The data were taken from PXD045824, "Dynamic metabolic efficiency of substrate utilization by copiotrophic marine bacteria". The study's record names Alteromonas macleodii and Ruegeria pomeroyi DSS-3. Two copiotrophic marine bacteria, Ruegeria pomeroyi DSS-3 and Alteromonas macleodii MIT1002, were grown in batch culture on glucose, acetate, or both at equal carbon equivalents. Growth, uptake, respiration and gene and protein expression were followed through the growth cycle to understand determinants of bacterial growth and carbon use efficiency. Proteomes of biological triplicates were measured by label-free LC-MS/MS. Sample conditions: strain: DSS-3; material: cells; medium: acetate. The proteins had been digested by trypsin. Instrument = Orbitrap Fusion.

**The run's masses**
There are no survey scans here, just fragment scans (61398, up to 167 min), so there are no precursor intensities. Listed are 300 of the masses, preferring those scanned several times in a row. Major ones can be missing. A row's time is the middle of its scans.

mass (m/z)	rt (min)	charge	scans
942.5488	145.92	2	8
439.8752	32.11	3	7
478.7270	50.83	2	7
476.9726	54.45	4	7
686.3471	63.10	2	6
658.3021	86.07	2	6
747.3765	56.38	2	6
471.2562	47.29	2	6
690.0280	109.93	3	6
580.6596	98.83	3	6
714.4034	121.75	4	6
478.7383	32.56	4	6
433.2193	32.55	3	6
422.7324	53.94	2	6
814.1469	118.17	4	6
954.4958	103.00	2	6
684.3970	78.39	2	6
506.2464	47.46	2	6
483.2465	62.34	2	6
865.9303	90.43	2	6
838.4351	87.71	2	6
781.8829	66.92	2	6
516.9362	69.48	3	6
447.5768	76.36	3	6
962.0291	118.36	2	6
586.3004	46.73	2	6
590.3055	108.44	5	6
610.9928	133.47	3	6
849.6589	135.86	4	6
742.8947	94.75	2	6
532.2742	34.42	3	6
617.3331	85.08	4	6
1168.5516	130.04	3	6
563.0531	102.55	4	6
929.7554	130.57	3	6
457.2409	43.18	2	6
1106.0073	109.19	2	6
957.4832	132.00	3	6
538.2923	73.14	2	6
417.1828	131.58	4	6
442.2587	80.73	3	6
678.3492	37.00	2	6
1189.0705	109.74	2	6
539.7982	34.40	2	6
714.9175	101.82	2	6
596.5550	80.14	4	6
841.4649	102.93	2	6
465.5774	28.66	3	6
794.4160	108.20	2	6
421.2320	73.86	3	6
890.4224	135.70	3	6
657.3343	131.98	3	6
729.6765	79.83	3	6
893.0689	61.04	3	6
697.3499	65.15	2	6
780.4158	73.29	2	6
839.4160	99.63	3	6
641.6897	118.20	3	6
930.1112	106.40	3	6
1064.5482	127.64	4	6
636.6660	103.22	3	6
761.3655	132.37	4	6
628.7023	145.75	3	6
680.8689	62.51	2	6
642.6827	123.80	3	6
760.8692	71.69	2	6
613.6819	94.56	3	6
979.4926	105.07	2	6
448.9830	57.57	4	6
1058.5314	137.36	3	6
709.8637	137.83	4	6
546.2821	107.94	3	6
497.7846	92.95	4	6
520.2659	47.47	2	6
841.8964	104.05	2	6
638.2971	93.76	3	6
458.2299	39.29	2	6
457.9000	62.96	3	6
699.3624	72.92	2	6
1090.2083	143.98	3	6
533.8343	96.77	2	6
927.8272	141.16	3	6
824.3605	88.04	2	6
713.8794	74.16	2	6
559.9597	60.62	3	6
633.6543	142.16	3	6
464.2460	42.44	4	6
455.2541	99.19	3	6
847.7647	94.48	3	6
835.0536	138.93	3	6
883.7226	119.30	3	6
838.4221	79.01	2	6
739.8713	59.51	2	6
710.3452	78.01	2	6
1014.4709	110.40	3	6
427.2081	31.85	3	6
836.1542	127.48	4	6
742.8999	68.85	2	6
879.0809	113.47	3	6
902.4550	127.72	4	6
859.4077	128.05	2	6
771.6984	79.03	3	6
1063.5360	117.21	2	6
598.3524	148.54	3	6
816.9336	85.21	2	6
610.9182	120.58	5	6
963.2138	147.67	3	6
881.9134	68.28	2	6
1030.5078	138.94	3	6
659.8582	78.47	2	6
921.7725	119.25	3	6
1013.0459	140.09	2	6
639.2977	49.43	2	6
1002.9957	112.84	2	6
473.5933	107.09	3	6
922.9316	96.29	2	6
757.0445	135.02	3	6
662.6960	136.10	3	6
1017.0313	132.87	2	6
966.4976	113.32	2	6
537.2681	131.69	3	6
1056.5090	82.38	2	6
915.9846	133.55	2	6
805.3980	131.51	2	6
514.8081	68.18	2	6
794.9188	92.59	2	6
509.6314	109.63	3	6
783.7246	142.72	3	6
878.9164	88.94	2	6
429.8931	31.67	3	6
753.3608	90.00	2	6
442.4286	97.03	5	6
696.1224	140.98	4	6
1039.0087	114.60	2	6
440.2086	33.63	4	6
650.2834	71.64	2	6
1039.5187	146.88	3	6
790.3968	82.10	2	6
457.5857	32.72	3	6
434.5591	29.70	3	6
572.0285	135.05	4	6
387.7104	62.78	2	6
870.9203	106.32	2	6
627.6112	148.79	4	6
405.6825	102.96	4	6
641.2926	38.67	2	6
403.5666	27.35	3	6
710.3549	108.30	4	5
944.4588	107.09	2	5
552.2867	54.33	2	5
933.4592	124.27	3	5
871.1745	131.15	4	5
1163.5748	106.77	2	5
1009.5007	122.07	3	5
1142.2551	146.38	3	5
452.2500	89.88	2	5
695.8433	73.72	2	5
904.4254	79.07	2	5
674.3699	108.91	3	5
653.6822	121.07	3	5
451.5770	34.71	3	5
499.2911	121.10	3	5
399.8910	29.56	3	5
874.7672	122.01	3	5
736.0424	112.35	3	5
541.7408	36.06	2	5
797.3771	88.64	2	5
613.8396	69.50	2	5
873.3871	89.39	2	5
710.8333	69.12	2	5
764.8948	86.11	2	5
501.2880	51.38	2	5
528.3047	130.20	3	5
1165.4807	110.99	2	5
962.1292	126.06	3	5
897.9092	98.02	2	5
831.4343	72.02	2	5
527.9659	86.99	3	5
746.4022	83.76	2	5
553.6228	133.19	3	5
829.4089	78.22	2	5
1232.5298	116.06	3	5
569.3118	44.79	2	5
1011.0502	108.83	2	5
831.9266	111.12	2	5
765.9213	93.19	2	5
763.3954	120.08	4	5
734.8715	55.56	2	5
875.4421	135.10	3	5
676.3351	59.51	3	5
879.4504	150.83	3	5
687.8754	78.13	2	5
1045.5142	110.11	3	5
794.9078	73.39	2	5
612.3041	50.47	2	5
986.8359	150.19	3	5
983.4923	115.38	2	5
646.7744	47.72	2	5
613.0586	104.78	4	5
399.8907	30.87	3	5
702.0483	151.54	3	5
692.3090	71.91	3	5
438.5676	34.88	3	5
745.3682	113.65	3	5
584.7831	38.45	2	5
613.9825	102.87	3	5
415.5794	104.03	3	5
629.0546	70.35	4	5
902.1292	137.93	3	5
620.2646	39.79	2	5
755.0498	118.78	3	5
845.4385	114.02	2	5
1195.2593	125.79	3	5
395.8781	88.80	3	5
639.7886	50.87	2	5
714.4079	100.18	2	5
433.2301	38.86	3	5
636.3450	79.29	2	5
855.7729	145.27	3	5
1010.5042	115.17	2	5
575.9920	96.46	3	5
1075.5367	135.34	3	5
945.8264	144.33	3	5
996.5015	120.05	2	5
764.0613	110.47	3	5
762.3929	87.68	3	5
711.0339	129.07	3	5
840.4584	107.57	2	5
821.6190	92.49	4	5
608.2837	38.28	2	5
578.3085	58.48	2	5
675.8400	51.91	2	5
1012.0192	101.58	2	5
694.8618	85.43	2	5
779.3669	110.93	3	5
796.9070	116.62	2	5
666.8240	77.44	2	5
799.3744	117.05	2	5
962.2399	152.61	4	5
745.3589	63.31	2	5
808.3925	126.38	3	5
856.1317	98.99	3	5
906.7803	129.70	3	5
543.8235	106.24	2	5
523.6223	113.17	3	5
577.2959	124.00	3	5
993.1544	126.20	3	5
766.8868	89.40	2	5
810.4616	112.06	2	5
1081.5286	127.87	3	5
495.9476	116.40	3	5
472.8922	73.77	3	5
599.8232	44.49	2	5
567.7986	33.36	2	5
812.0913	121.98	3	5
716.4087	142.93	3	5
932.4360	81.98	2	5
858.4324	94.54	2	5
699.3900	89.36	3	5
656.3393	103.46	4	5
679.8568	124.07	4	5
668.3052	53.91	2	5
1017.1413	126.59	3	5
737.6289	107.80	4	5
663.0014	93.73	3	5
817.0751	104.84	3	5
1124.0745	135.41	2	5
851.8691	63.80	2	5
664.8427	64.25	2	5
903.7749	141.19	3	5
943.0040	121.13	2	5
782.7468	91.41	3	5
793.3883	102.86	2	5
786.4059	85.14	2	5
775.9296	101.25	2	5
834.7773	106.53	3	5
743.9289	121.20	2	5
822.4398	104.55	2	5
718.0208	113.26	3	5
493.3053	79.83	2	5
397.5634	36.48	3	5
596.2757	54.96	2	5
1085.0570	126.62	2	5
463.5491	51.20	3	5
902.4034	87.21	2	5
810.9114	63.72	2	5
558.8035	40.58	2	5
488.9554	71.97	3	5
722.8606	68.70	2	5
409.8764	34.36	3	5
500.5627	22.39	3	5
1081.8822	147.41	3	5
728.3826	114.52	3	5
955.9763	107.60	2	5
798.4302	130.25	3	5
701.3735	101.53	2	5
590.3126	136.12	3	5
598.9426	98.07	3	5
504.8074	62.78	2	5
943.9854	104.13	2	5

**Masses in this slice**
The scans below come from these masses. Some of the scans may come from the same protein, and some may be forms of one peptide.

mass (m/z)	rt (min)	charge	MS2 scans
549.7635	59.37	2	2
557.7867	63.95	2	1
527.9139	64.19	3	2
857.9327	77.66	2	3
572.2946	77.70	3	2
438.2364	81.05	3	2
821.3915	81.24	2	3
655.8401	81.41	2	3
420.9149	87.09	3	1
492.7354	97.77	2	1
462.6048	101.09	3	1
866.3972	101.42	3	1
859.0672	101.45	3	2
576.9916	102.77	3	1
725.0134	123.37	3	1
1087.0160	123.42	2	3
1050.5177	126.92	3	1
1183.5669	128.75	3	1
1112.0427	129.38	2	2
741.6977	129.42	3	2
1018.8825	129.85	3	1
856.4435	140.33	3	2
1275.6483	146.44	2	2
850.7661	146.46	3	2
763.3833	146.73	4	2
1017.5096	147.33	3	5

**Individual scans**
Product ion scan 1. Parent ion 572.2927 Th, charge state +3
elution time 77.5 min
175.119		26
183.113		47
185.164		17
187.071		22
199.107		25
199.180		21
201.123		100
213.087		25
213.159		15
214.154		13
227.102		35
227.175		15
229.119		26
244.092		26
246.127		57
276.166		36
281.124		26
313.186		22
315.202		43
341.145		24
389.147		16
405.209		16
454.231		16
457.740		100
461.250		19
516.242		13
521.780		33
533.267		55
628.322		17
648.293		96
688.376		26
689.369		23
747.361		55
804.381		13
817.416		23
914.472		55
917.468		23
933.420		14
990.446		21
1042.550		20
Ion assignments:
y1: 175.12
y2: 276.17
y3: 405.21
y4: 533.27
y5: 648.29
y6: 747.36
y8: 933.42
y9: 990.45
b3: 313.19
y4-17: 516.24
a2: 214.15
GGE internal: 244.09
Interpretation: QIAIVEAGGEVDQETR, probability 0.99

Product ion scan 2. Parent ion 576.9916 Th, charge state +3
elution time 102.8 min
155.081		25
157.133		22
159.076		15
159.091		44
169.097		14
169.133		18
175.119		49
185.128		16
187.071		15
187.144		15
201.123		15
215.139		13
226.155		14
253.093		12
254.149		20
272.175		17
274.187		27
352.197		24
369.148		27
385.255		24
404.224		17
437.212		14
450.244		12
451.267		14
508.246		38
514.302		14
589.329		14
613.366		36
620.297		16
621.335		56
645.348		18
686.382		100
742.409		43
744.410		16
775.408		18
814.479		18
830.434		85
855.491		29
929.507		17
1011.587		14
Ion assignments:
y1: 175.12
y3: 385.26
y4: 514.30
y5: 613.37
y6: 742.41
y7: 855.49
y9: 1011.59
b2: 253.09
b4: 437.21
b5: 508.25
b6: 621.34
b8: 775.41
PGV internal: 254.15
Interpretation: HDLAAIPGVIEVEPIR, probability 0.99
Probably mixed in: ADFITLHVPLTDQTR/3 at m/z 576.31, with b2 187.07, y3 404.22, y5 620.30, y7 830.43, y8 929.51

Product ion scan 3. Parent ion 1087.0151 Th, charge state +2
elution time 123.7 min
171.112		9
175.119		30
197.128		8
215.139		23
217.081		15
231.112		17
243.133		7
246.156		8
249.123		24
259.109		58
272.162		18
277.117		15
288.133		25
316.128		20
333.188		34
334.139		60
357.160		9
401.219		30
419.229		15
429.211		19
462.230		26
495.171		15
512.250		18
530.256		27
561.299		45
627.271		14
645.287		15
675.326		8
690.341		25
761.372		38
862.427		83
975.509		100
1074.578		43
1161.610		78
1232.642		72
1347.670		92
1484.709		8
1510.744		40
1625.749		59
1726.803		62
Ion assignments:
y1: 175.12
y2: 246.16
y3: 333.19
y4: 462.23
y5: 561.30
y6: 690.34
y7: 761.37
y8: 862.43
y9: 975.51
y10: 1074.58
y11: 1161.61
y12: 1232.64
y13: 1347.67
y14: 1510.74
y15: 1625.75
y16: 1726.80
b2: 277.12
b3: 334.14
b2-18: 259.11
b3-18: 316.13
b4-18: 429.21
b5-18: 530.26
b6-18: 645.29
a2: 249.12
GL internal: 171.11
LT-18 internal: 197.13
LT internal: 215.14
TD internal: 217.08
GLT internal: 272.16
FGLT internal: 419.23
TDYD internal: 495.17
Interpretation: EFGLTDYDASVLTAEVESAR, probability 0.99

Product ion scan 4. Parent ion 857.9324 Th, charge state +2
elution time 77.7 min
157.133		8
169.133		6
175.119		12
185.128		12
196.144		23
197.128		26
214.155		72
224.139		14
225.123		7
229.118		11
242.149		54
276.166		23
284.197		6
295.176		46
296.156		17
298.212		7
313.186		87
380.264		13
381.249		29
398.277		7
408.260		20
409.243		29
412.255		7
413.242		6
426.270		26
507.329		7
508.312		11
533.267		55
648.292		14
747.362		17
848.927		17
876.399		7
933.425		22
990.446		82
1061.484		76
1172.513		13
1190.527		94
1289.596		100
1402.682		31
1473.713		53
Same neutral mass as scan 1, in a different charge state and at about the same time. Recurring here: that scan's b3, y1, y2, y4, y5, y6, y8 and y9.
Ion assignments:
y1: 175.12
y2: 276.17
y4: 533.27
y5: 648.29
y6: 747.36
y7: 876.40
y8: 933.43
y9: 990.45
y10: 1061.48
y11: 1190.53
y12: 1289.60
y13: 1402.68
y14: 1473.71
b2: 242.15
b3: 313.19
b4: 426.27
y11-18: 1172.51
b2-18: 224.14
b2-17: 225.12
b3-18: 295.18
b3-17: 296.16
b4-18: 408.26
b4-17: 409.24
b5-18: 507.33
b5-17: 508.31
a2: 214.16
a4: 398.28
p-18^2: 848.93
IA-28 internal: 157.13
IA internal: 185.13
VE internal: 229.12
AIV internal: 284.20
IAI internal: 298.21
Interpretation: QIAIVEAGGEVDQETR, probability 0.99

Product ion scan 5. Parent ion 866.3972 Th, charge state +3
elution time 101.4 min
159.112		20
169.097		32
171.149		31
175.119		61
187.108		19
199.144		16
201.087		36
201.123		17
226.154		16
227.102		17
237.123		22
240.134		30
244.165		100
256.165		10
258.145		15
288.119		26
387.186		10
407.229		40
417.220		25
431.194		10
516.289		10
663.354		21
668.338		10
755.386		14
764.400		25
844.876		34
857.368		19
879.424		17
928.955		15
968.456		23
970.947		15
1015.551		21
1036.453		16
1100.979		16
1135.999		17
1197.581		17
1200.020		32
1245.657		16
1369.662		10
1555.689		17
Ion assignments:
y1: 175.12
y4: 417.22
y5: 516.29
y6: 663.35
y7: 764.40
y8: 879.42
y20^2: 1136.00
y22^2: 1200.02
b2: 199.14
b3: 256.17
a2: 171.15
Interpretation: VVGAAEMNLPEPEETEDTFVGNAR, carrying a sodium ion in place of a proton (+21.982 Da) at an undetermined site, probability 0.40

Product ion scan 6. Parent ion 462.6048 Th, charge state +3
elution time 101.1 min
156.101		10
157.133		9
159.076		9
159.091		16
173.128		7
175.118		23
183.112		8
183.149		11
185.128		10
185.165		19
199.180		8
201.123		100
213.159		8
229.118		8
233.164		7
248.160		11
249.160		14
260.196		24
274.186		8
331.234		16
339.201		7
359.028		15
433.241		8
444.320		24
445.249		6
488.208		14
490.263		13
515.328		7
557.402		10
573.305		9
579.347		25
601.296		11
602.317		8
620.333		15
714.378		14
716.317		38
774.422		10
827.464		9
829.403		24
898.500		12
Ion assignments:
y2: 260.20
y3: 331.23
y4: 444.32
y5: 557.40
y10^2: 579.35
b2: 229.12
b5: 601.30
b6: 716.32
b7: 829.40
a2: 201.12
LA-28 internal: 157.13
LA internal: 185.13
DRTD internal: 488.21
Interpretation: DIDRTDLILALK, probability 0.99

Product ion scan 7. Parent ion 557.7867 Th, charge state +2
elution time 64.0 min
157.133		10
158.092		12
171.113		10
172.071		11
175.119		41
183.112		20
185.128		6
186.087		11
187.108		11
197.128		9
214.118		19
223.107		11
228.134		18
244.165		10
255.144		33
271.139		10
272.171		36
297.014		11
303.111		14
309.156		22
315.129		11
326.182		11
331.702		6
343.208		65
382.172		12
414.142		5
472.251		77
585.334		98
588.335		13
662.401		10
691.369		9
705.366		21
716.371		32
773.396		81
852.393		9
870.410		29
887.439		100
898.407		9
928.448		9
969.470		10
Ion assignments:
y1: 175.12
y2: 272.17
y3: 343.21
y4: 472.25
y5: 585.33
y6: 716.37
y7: 773.40
y8: 887.44
b3: 228.13
y1-17: 158.09
y2-17: 255.14
y3-17: 326.18
y8-17: 870.41
b5-17: 382.17
AV internal: 171.11
NG internal: 172.07
VN internal: 214.12
VNG internal: 271.14
NGM internal: 303.11
Interpretation: GAVNGMIEAPR, probability 0.99

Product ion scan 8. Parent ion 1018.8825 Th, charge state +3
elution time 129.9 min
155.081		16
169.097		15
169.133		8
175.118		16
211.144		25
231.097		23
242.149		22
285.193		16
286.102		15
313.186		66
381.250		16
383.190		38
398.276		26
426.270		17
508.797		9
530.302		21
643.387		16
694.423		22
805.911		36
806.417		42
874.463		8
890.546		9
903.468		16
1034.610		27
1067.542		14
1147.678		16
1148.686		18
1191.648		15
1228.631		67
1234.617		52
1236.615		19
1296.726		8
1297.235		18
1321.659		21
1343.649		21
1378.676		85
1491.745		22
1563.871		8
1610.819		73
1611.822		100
Ion assignments:
y1: 175.12
y5: 530.30
y6: 643.39
y8: 903.47
y11: 1234.62
y12: 1321.66
y13: 1378.68
y14: 1491.75
b6: 694.42
b8: 890.55
b11: 1147.68
b15: 1563.87
b10-18^2: 508.80
IGA internal: 242.15
b11+i: 1148.69
Interpretation: RPLVEVPVSGISESLIGSPAYMEIGALNR, probability 0.55; RPIVEVPVSGISESLIGSPAYMEIGALNR, probability 0.30
Probably mixed in: AALGLPGIDPAWITEEGGLR/2 at m/z 1018.55, with b4 313.19, b5 426.27, y8 874.46, y11 1228.63, y12 1343.65, y15 1610.82

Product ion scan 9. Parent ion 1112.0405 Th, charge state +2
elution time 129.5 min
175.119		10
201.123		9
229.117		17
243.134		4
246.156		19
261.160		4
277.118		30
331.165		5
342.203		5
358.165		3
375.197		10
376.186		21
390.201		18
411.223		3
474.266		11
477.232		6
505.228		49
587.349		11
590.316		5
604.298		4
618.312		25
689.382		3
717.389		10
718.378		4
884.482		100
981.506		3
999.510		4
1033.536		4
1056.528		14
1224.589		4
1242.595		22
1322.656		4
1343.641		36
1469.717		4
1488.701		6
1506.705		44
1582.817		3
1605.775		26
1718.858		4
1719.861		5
Ion assignments:
y1: 175.12
y2: 246.16
y3: 375.20
y4: 474.27
y5: 587.35
y8: 884.48
y9: 999.51
y10: 1056.53
y12: 1242.60
y13: 1343.64
y14: 1506.71
y15: 1605.78
y16: 1718.86
b2: 229.12
b3: 376.19
b4: 505.23
b5: 618.31
y14-18: 1488.70
a2: 201.12
a4: 477.23
a5: 590.32
EI internal: 243.13
LF internal: 261.16
FE internal: 277.12
EIV internal: 342.20
LFE internal: 390.20
PAEI internal: 411.22
y16+i: 1719.86
Interpretation: DLFEIVYTEGGDPAEIVEAR, probability 0.99

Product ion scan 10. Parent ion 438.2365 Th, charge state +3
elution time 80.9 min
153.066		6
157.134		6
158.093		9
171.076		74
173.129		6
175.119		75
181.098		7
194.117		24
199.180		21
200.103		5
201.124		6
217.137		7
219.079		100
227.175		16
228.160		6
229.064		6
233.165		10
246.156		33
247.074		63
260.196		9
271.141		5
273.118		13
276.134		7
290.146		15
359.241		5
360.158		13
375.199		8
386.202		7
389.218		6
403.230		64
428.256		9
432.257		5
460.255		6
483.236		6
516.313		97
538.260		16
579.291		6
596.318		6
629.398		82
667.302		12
Ion assignments:
y1: 175.12
y2: 246.16
y3: 375.20
y4: 538.26
y5: 667.30
b3: 389.22
b4: 460.26
y1-17: 158.09
a2: 233.17
a4: 432.26
Interpretation: FIQAAIEYEAR via the M+2 peak, probability 0.90

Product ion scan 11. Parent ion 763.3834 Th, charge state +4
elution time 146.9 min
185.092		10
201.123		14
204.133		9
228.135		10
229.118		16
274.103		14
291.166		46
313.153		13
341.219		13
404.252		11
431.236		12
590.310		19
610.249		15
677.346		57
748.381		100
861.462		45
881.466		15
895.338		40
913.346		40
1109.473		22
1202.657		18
Ion assignments:
y2: 204.13
y3: 291.17
y4: 404.25
y6: 590.31
y7: 677.35
y8: 748.38
y9: 861.46
y9^2: 431.24
y12: 1202.66
b5: 610.25
b8: 913.35
b10: 1109.47
b8-18: 895.34
SP internal: 185.09
IS internal: 201.12
LGG internal: 228.14
DI internal: 229.12
ASD internal: 274.10
LGGI internal: 341.22
Interpretation: EDHDITDSPVSPSQLGGIIDLIASDAISGK, probability 0.90

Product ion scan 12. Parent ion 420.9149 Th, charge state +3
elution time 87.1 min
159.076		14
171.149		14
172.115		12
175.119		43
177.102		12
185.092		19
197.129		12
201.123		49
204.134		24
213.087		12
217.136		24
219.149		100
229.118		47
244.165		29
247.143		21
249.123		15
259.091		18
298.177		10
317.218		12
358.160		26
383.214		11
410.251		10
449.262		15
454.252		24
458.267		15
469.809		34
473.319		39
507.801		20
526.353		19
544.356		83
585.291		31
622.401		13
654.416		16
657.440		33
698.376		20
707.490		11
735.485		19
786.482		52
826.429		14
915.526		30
Ion assignments:
y1: 175.12
y4: 473.32
y5: 544.36
y6: 657.44
y7: 786.48
y8: 915.53
y8^2: 458.27
y9^2: 507.80
b2: 247.14
y8-18^2: 449.26
a2: 219.15
VE-28 internal: 201.12
VE internal: 229.12
EE internal: 259.09
VEE internal: 358.16
Interpretation: FVVEEIAGLKR, probability 0.99

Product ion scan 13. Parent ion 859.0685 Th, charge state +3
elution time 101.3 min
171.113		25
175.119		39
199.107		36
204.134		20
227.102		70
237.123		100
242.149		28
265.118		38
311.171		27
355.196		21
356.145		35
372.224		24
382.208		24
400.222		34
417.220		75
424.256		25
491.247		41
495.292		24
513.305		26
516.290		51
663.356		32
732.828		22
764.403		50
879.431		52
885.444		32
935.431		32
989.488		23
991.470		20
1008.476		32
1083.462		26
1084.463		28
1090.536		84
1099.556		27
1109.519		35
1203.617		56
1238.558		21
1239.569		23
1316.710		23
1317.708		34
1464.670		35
Ion assignments:
y1: 175.12
y4: 417.22
y5: 516.29
y6: 663.36
y7: 764.40
y8: 879.43
y9: 1008.48
y10: 1109.52
y11: 1238.56
y13: 1464.67
y13^2: 732.83
b9: 885.44
EPE internal: 356.15
y11+i: 1239.57
Interpretation: VVGAAEMNLPEPEETEDTFVGNAR, probability 0.90
Probably mixed in: ASAGLLITEGAQISAEGK/2 at m/z 858.46, with y2 204.13, b5 400.22, y5 491.25, b6 513.31, y10 989.49, y11 1090.54, y12 1203.62, y13 1316.71

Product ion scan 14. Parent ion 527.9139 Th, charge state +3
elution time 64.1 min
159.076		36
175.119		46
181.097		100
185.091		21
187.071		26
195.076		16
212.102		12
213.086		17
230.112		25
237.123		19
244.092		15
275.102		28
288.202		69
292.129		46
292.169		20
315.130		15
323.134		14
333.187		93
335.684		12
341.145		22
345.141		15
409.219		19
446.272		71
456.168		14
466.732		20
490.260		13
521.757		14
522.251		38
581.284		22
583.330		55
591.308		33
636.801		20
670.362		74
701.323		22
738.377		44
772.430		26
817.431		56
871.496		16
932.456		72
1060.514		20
Ion assignments:
y1: 175.12
y3: 333.19
y4: 446.27
y5: 583.33
y5^2: 292.17
y6: 670.36
y6^2: 335.68
y7: 817.43
y7^2: 409.22
y8: 932.46
y8^2: 466.73
y9: 1060.51
y10^2: 581.28
b2: 292.13
y9-18^2: 521.76
y9-17^2: 522.25
y11-18^2: 636.80
y12-17^2: 701.32
b2-17: 275.10
GT internal: 159.08
TQ-18 internal: 212.10
TQ internal: 230.11
QD internal: 244.09
TQD internal: 345.14
Interpretation: YQETQDFSHLGTR, probability 0.99

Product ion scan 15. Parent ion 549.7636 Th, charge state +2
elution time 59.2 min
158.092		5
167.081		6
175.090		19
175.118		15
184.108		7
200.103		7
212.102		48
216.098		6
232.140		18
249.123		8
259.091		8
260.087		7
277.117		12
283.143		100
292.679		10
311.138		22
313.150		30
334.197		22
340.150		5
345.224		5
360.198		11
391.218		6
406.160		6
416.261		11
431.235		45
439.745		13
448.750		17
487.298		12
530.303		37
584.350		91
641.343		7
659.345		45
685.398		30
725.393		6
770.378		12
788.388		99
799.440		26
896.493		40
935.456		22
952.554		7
Ion assignments:
y1: 175.12
y2: 232.14
y3: 360.20
y4: 431.24
y5: 530.30
y6: 659.35
y7: 788.39
y8: 935.46
b2: 311.14
y1-17: 158.09
y7-18: 770.38
a2: 283.14
AQ internal: 200.10
FE-28 internal: 249.12
EE internal: 259.09
FE internal: 277.12
FEE internal: 406.16
Interpretation: YFEEVAQGR, probability 0.99

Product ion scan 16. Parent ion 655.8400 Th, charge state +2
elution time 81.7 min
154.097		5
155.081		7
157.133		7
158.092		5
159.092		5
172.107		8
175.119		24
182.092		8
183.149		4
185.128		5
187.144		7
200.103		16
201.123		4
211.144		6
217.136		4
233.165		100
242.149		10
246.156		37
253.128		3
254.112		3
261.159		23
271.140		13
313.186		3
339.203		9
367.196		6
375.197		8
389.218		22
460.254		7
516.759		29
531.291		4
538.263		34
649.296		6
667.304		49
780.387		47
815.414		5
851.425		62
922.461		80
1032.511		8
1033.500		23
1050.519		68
Ion assignments:
y1: 175.12
y2: 246.16
y3: 375.20
y4: 538.26
y5: 667.30
y6: 780.39
y7: 851.43
y8: 922.46
y9: 1050.52
b2: 261.16
b3: 389.22
b4: 460.25
b5: 531.29
y1-17: 158.09
y5-18: 649.30
y9-18: 1032.51
y9-17: 1033.50
y9-18^2: 516.76
a2: 233.17
AI-28 internal: 157.13
QA-28 internal: 172.11
AI internal: 185.13
QA internal: 200.10
IQ internal: 242.15
QAA internal: 271.14
IQA internal: 313.19
Interpretation: FIQAAIEYEAR, probability 0.99

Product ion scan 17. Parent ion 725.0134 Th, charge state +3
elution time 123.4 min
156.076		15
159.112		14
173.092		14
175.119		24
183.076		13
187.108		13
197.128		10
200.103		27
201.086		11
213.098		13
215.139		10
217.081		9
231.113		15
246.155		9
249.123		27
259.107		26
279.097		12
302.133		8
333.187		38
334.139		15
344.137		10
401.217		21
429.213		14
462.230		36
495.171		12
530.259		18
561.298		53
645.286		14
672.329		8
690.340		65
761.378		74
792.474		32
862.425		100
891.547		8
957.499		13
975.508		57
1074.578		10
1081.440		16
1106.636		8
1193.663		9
The same neutral mass as scan 3, at another charge and at about the same time. The peaks in common include that scan's y3, y4, y5, y6, y7, y8, y9 and y10.
Ion assignments:
y1: 175.12
y2: 246.16
y3: 333.19
y4: 462.23
y5: 561.30
y6: 690.34
y7: 761.38
y8: 862.43
y9: 975.51
y10: 1074.58
b3: 334.14
y6-18: 672.33
y9-18: 957.50
b2-18: 259.11
b4-18: 429.21
b5-18: 530.26
b6-18: 645.29
b10-18: 1081.44
a2: 249.12
SV-28 internal: 159.11
TA internal: 173.09
AE-18 internal: 183.08
SV internal: 187.11
LT-18 internal: 197.13
AE internal: 201.09
LT internal: 215.14
TD internal: 217.08
DY internal: 279.10
TAE internal: 302.13
TDYD internal: 495.17
Interpretation: EFGLTDYDASVLTAEVESAR, probability 0.99

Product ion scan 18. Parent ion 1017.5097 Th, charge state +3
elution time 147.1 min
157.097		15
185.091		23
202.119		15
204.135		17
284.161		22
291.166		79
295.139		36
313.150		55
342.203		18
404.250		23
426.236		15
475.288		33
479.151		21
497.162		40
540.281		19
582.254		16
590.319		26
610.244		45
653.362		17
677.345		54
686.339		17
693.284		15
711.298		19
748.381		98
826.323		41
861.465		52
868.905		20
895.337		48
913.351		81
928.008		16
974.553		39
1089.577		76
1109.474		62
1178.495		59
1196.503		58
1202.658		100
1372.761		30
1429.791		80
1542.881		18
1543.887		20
Same neutral mass as scan 11, at another charge and at about the same time. The peaks in common include scan 11's y2, y3, y4, y6, y7, y8, y9 and y12.
Ion assignments:
y2: 204.14
y3: 291.17
y4: 404.25
y5: 475.29
y6: 590.32
y7: 677.35
y8: 748.38
y9: 861.47
y10: 974.55
y11: 1089.58
y12: 1202.66
y14: 1372.76
y15: 1429.79
y16: 1542.88
y19^2: 928.01
b4: 497.16
b5: 610.24
b6: 711.30
b7: 826.32
b8: 913.35
b10: 1109.47
b11: 1196.50
b4-18: 479.15
b6-18: 693.28
b8-18: 895.34
b11-18: 1178.50
a5: 582.25
SP-28 internal: 157.10
SP internal: 185.09
SPV internal: 284.16
PSQ-18 internal: 295.14
PSQ internal: 313.15
IID internal: 342.20
PSQL internal: 426.24
PSQLGG internal: 540.28
y16+i: 1543.89
Interpretation: EDHDITDSPVSPSQLGGIIDLIASDAISGK, probability 0.99

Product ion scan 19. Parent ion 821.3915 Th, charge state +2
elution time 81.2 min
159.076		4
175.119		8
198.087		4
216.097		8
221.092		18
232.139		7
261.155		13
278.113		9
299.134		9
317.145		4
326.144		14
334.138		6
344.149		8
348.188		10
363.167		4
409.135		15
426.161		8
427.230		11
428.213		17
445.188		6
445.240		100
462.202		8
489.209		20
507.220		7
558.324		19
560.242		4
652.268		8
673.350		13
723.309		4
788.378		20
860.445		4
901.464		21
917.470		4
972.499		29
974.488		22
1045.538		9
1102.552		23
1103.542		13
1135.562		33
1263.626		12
Ion assignments:
y2: 261.16
y3: 348.19
y4: 445.24
y5: 558.32
y6: 673.35
y7: 788.38
y8: 901.46
y9: 972.50
y10: 1135.56
y12: 1263.63
b2: 221.09
b3: 278.11
b6: 507.22
y4-18: 427.23
y4-17: 428.21
b6-18: 489.21
b7-18: 652.27
b8-18: 723.31
GT internal: 159.08
GGT-18 internal: 198.09
GGT internal: 216.10
PSN internal: 299.13
GAYA internal: 363.17
Interpretation: YGGTGAYALDDLPSNK, probability 0.99

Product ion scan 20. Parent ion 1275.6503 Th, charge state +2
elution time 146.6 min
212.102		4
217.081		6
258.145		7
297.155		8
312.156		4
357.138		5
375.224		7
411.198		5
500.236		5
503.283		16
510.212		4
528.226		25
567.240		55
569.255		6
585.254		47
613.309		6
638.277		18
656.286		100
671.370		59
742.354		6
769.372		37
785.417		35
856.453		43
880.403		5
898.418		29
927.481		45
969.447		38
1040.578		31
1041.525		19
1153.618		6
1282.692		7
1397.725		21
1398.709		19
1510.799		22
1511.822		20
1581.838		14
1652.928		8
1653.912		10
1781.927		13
Ion assignments:
y3: 375.22
y4: 503.28
y6: 671.37
y7: 785.42
y8: 856.45
y9: 927.48
y10: 1040.58
y12: 1282.69
y13: 1397.73
y14: 1510.80
y15: 1581.84
y17: 1781.93
b3: 312.16
b5: 528.23
b6: 585.25
b7: 656.29
b8: 769.37
b9: 898.42
b10: 969.45
y2-18: 258.15
b5-18: 510.21
b6-18: 567.24
b7-18: 638.28
b9-18: 880.40
a5: 500.24
NP internal: 212.10
TD internal: 217.08
PAQ internal: 297.16
NPAQ internal: 411.20
Interpretation: [Gln->pyro-Glu]-QVTDTGAIEAALDEIIAANPAQVEK, probability 0.99

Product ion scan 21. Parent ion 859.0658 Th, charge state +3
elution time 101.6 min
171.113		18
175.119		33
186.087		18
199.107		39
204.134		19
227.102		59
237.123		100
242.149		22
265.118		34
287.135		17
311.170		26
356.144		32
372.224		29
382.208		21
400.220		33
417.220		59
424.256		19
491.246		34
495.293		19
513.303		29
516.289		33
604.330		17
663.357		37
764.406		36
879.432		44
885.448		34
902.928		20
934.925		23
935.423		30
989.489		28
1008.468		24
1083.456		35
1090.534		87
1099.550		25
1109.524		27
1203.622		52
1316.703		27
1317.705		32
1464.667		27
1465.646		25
The same precursor as scan 13 and at about the same time. Shared peaks include scan 13's y4, y5, y6, y7, y8, y9, y10 and y13.
Ion assignments:
y1: 175.12
y4: 417.22
y5: 516.29
y6: 663.36
y7: 764.41
y8: 879.43
y9: 1008.47
y10: 1109.52
y13: 1464.67
b9: 885.45
EPE internal: 356.14
Interpretation: VVGAAEMNLPEPEETEDTFVGNAR, probability 0.90
Probably mixed in: ASAGLLITEGAQISAEGK/2 at m/z 858.46, with y2 204.13, b4 287.14, b5 400.22, y5 491.25, b6 513.30, y6 604.33, y10 989.49, y11 1090.53, y12 1203.62, y13 1316.70

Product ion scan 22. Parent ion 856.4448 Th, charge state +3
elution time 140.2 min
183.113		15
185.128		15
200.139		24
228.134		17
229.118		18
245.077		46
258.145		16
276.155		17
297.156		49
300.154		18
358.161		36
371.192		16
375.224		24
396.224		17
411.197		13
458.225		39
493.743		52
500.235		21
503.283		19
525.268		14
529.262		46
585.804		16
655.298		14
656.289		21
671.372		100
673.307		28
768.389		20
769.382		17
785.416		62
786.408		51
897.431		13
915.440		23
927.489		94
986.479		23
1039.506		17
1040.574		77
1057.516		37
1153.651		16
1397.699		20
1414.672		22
Relative to scan 20, this peptide measures about 17.03 Da heavier. Shared peaks include that scan's y3, y4, y6, y7, y9 and y10. Shifted by that mass: scan 20's b9 to 915.44, b10 to 986.48.
Ion assignments:
y2: 276.16
y3: 375.22
y4: 503.28
y6: 671.37
y7: 785.42
y9: 927.49
y10: 1040.57
y11: 1153.65
b2: 228.13
b9: 915.44
b10: 986.48
b11: 1057.52
b14: 1414.67
y2-18: 258.15
b7-18: 655.30
b7-17: 656.29
b8-18: 768.39
b9-18: 897.43
b11-18: 1039.51
a2: 200.14
AI internal: 185.13
LD internal: 229.12
DE internal: 245.08
PAQ internal: 297.16
ALD internal: 300.15
LDE internal: 358.16
GAIE internal: 371.19
PAQV internal: 396.22
NPAQ internal: 411.20
PAQVE internal: 525.27
Interpretation: QVTDTGAIEAALDEIIAANPAQVEK, probability 0.99

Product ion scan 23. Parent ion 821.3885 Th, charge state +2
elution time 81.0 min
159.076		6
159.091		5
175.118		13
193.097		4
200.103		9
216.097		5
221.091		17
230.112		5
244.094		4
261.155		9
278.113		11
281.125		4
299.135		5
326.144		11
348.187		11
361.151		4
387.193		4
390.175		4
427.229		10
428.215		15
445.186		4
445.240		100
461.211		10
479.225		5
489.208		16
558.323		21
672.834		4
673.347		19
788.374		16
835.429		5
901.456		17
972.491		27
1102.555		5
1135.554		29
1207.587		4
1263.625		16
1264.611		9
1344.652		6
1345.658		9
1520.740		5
The same precursor as scan 19 and at about the same time. The peaks in common include that scan's y4, y5, y6, y7, y8, y9, y10 and y12.
Ion assignments:
y2: 261.16
y3: 348.19
y4: 445.24
y5: 558.32
y6: 673.35
y7: 788.37
y8: 901.46
y9: 972.49
y10: 1135.55
y12: 1263.63
b2: 221.09
b3: 278.11
y4-18: 427.23
y4-17: 428.22
b4-18: 361.15
b6-18: 489.21
a2: 193.10
GT internal: 159.08
GGT internal: 216.10
TGA internal: 230.11
PSN-18 internal: 281.13
PSN internal: 299.14
Interpretation: YGGTGAYALDDLPSNK, probability 0.99

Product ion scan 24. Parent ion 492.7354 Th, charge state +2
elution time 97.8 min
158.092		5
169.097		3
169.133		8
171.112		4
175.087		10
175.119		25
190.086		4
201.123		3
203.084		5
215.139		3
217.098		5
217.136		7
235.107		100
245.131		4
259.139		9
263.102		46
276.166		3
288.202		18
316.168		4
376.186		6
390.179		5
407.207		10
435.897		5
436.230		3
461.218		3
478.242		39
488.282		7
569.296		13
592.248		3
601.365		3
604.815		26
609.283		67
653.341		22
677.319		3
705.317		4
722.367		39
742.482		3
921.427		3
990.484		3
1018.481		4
Ion assignments:
y1: 175.12
y2: 276.17
y3: 407.21
y4: 478.24
y5: 609.28
y6: 722.37
b2: 263.10
b3: 376.19
y1-17: 158.09
y2-17: 259.14
y3-17: 390.18
y4-17: 461.22
a2: 235.11
MA internal: 203.08
LM-28 internal: 217.14
LM internal: 245.13
LMA internal: 316.17
Interpretation: DFLMAMTR, probability 0.99

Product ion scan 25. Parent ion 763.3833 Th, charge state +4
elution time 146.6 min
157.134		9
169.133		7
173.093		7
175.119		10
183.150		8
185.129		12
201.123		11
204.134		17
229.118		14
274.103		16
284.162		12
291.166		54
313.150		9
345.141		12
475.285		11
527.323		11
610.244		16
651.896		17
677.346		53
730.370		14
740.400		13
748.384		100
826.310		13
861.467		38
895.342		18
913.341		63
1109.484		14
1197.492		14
Same precursor as scan 11 and at about the same time. Recurring here: scan 11's b5, b8, b10, y2, y3, y7, y8 and y9.
Ion assignments:
y2: 204.13
y3: 291.17
y5: 475.29
y7: 677.35
y8: 748.38
y9: 861.47
b5: 610.24
b7: 826.31
b8: 913.34
b10: 1109.48
y8-18: 730.37
b8-18: 895.34
IA-28 internal: 157.13
IA internal: 185.13
IS internal: 201.12
DI internal: 229.12
ASD internal: 274.10
SPV internal: 284.16
PSQ internal: 313.15
ASDA internal: 345.14
Interpretation: EDHDITDSPVSPSQLGGIIDLIASDAISGK, probability 0.90

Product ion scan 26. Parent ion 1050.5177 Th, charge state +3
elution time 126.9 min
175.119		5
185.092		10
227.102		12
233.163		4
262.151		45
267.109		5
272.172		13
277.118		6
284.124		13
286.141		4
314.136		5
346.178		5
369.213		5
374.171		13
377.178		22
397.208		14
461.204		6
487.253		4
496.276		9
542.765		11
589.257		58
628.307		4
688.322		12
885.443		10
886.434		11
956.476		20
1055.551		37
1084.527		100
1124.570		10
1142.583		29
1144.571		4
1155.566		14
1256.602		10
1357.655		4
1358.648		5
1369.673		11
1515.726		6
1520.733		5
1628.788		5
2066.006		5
Ion assignments:
y1: 175.12
y2: 262.15
y3: 377.18
y5: 589.26
y6: 688.32
y10: 1084.53
y10^2: 542.77
y11: 1155.57
y12: 1256.60
y13: 1357.66
y14: 1520.73
b2: 267.11
b5: 628.31
b8: 885.44
b9: 956.48
b10: 1055.55
b11: 1142.58
b11-18: 1124.57
SP internal: 185.09
PE internal: 227.10
EF internal: 277.12
PGE internal: 284.12
SPE internal: 314.14
PEF internal: 374.17
PGEL internal: 397.21
SPEF internal: 461.20
PEFI internal: 487.25
PGELV internal: 496.28
y13+i: 1358.65
Interpretation: HEFTISGLAVSPEFIYTTAPGELVPDDSR via the M+1 peak, probability 0.99

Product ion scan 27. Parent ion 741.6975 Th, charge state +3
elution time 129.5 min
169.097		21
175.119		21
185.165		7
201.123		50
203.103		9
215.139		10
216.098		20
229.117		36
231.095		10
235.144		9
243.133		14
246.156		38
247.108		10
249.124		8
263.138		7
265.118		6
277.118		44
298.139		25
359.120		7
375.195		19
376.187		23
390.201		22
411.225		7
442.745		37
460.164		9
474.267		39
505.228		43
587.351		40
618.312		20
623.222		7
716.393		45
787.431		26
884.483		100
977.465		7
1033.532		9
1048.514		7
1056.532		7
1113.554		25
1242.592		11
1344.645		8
The same neutral mass as scan 9, in a different charge state and at about the same time. The peaks in common include that scan's y1, y2, y3, y4, y5, y8, y10 and y12.
Ion assignments:
y1: 175.12
y2: 246.16
y3: 375.20
y4: 474.27
y5: 587.35
y6: 716.39
y7: 787.43
y8: 884.48
y8^2: 442.75
y10: 1056.53
y11: 1113.55
y12: 1242.59
b2: 229.12
b3: 376.19
b4: 505.23
b5: 618.31
a2: 201.12
PA internal: 169.10
EI-28 internal: 215.14
VY-28 internal: 235.14
EI internal: 243.13
YT-18 internal: 247.11
FE-28 internal: 249.12
VY internal: 263.14
YT internal: 265.12
FE internal: 277.12
PAE internal: 298.14
EGGD internal: 359.12
LFE internal: 390.20
PAEI internal: 411.23
Interpretation: DLFEIVYTEGGDPAEIVEAR, probability 0.99

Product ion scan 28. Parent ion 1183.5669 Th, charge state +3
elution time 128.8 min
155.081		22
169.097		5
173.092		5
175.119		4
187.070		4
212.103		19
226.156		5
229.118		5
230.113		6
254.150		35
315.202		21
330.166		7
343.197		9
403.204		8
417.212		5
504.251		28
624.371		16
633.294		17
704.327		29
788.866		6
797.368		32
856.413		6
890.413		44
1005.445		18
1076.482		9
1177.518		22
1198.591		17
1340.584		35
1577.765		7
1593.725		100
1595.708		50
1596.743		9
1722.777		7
Ion assignments:
y1: 175.12
y4: 403.20
y5: 504.25
y6: 633.29
y7: 704.33
y8: 890.41
y9: 1005.45
y10: 1076.48
y11: 1177.52
y12: 1340.58
y15: 1593.73
y15^2: 797.37
b2: 173.09
b3: 230.11
b4: 343.20
b7: 624.37
b13: 1198.59
b2-18: 155.08
b3-18: 212.10
a4: 315.20
PA internal: 169.10
DA internal: 187.07
ID internal: 229.12
PGV internal: 254.15
TID internal: 330.17
PGVY internal: 417.21
Interpretation: ATGLPALSDDSGITIDALDGAPGVYTADWAETGNGR via the M+1 peak, probability 0.90

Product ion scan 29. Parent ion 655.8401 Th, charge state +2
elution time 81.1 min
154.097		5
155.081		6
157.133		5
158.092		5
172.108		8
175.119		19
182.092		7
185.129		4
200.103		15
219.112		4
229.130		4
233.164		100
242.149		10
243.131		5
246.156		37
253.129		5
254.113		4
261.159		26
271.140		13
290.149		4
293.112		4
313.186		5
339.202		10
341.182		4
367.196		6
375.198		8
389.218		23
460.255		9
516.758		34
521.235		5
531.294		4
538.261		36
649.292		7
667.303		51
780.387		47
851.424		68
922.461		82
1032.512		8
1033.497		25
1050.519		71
Same precursor as scan 16. Shared peaks include that scan's y2, y3, y4, y5, y6, y7, y8 and y9.
Ion assignments:
y1: 175.12
y2: 246.16
y3: 375.20
y4: 538.26
y5: 667.30
y6: 780.39
y7: 851.42
y8: 922.46
y9: 1050.52
b2: 261.16
b3: 389.22
b4: 460.26
b5: 531.29
y1-17: 158.09
y2-17: 229.13
y4-17: 521.24
y5-18: 649.29
y9-18: 1032.51
y9-17: 1033.50
y9-18^2: 516.76
a2: 233.16
AI-28 internal: 157.13
QA-28 internal: 172.11
AI internal: 185.13
QA internal: 200.10
IQ internal: 242.15
QAA internal: 271.14
EY internal: 293.11
IQA internal: 313.19
Interpretation: FIQAAIEYEAR, probability 0.99

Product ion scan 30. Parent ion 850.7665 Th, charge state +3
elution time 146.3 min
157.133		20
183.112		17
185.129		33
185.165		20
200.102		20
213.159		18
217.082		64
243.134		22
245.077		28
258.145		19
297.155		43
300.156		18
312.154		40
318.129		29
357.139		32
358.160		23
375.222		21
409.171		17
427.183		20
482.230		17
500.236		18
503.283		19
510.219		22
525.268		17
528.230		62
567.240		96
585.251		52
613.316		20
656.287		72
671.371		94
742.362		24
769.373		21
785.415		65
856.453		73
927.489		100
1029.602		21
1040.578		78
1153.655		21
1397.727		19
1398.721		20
Same neutral mass as scan 20, at another charge and at about the same time. Recurring here: that scan's y3, y4, y6, y7, y8, y9, y10 and y13.
Ion assignments:
y3: 375.22
y4: 503.28
y6: 671.37
y7: 785.42
y8: 856.45
y9: 927.49
y10: 1040.58
y11: 1153.66
y13: 1397.73
b3: 312.15
b4: 427.18
b5: 528.23
b6: 585.25
b7: 656.29
b8: 769.37
y2-18: 258.15
b4-18: 409.17
b5-18: 510.22
b6-18: 567.24
a2: 183.11
a5: 500.24
AI-28 internal: 157.13
AI internal: 185.13
AQ internal: 200.10
TD internal: 217.08
IE internal: 243.13
DE internal: 245.08
PAQ internal: 297.16
ALD internal: 300.16
TDT internal: 318.13
LDE internal: 358.16
PAQVE internal: 525.27
y13+i: 1398.72
Interpretation: [Gln->pyro-Glu]-QVTDTGAIEAALDEIIAANPAQVEK, probability 0.99

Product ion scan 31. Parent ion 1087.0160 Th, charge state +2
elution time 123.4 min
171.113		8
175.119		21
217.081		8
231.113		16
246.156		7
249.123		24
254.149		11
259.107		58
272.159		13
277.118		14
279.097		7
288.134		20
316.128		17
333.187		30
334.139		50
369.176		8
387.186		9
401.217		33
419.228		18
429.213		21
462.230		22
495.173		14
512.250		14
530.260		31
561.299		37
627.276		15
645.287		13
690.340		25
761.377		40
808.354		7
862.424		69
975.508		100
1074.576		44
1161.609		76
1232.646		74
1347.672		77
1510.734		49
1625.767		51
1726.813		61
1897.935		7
The same neutral mass as scan 17, at another charge and at about the same time. Recurring here: that scan's y3, y4, y5, y6, y7, y8, y9 and y10.
Ion assignments:
y1: 175.12
y2: 246.16
y3: 333.19
y4: 462.23
y5: 561.30
y6: 690.34
y7: 761.38
y8: 862.42
y9: 975.51
y10: 1074.58
y11: 1161.61
y12: 1232.65
y13: 1347.67
y14: 1510.73
y15: 1625.77
y16: 1726.81
b2: 277.12
b3: 334.14
b2-18: 259.11
b3-18: 316.13
b4-18: 429.21
b5-18: 530.26
b6-18: 645.29
b7-18: 808.35
a2: 249.12
GL internal: 171.11
TD internal: 217.08
GLT-18 internal: 254.15
GLT internal: 272.16
DY internal: 279.10
GLTD internal: 387.19
FGLT internal: 419.23
TDYD internal: 495.17
Interpretation: EFGLTDYDASVLTAEVESAR, probability 0.99

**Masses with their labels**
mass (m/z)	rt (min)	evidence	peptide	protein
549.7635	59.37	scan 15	YFEEVAQGR	gatB
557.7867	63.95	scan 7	GAVNGMIEAPR	ABC transporter, permease protein (Q5LTB8)
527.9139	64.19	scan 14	YQETQDFSHLGTR	gatB
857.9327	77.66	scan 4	QIAIVEAGGEVDQETR	gatB
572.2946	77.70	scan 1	QIAIVEAGGEVDQETR	gatB
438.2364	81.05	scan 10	FIQAAIEYEAR via the M+2 peak	gatB
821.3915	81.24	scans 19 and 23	YGGTGAYALDDLPSNK	ABC transporter, permease protein (Q5LTB8)
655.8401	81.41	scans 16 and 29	FIQAAIEYEAR	gatB
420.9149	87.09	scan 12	FVVEEIAGLKR	ABC transporter, permease protein (Q5LTB8)
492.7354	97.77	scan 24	DFLMAMTR	SPO0007
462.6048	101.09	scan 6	DIDRTDLILALK	ABC transporter, permease protein (Q5LTB8)
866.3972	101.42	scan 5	VVGAAEMNLPEPEETEDTFVGNAR with a sodium ion in place of a proton (+21.982 Da); the site is not settled (only a guess)	SPO0007, if the peptide is right
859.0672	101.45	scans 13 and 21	VVGAAEMNLPEPEETEDTFVGNAR	SPO0007
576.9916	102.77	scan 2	HDLAAIPGVIEVEPIR	ABC transporter, permease protein (Q5LTB8)
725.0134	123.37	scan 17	EFGLTDYDASVLTAEVESAR	gatB
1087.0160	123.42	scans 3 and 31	EFGLTDYDASVLTAEVESAR	gatB
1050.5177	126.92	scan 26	HEFTISGLAVSPEFIYTTAPGELVPDDSR via the M+1 peak	ABC transporter, permease protein (Q5LTB8)
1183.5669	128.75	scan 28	ATGLPALSDDSGITIDALDGAPGVYTADWAETGNGR via the M+1 peak	SPO0007
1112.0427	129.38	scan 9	DLFEIVYTEGGDPAEIVEAR	gatB
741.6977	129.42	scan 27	DLFEIVYTEGGDPAEIVEAR	gatB
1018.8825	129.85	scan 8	RPLVEVPVSGISESLIGSPAYMEIGALNR (I or L uncertain)	ABC transporter, permease protein (Q5LTB8)
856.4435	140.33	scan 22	QVTDTGAIEAALDEIIAANPAQVEK	gatB
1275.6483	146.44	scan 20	[Gln->pyro-Glu]-QVTDTGAIEAALDEIIAANPAQVEK	gatB
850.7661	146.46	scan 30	[Gln->pyro-Glu]-QVTDTGAIEAALDEIIAANPAQVEK	gatB
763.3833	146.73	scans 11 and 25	EDHDITDSPVSPSQLGGIIDLIASDAISGK	gatB
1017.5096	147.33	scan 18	EDHDITDSPVSPSQLGGIIDLIASDAISGK	gatB

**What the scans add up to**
- Scans 1, 3, 4, 9, 10, 11, 14, 15, 16, 17, 18, 20, 22, 25, 27, 29, 30 and 31: 8 peptides of Aspartyl/glutamyl-tRNA(Asn/Gln) amidotransferase subunit B (gatB, Q5LPK1). These scans cover residues 227-239, 250-260, 262-277, 337-365, 385-414, 418-437 and 441-465 of its 503 residues.
- Scans 2, 6, 7, 8, 12, 19, 23 and 26: 7 peptides of ABC transporter, permease protein (SPO1496, Q5LTB8). These scans cover residues 163-191, 239-265, 487-502, 517-527, 573-601 and 773-784 of its 787 residues.
- Scans 13, 21, 24 and 28: 3 peptides of dITP/XTP pyrophosphatase (SPO0007, Q5LWF7). These scans cover residues 34-57 and 66-109 of its 204 residues. Scan 5 may belong here too.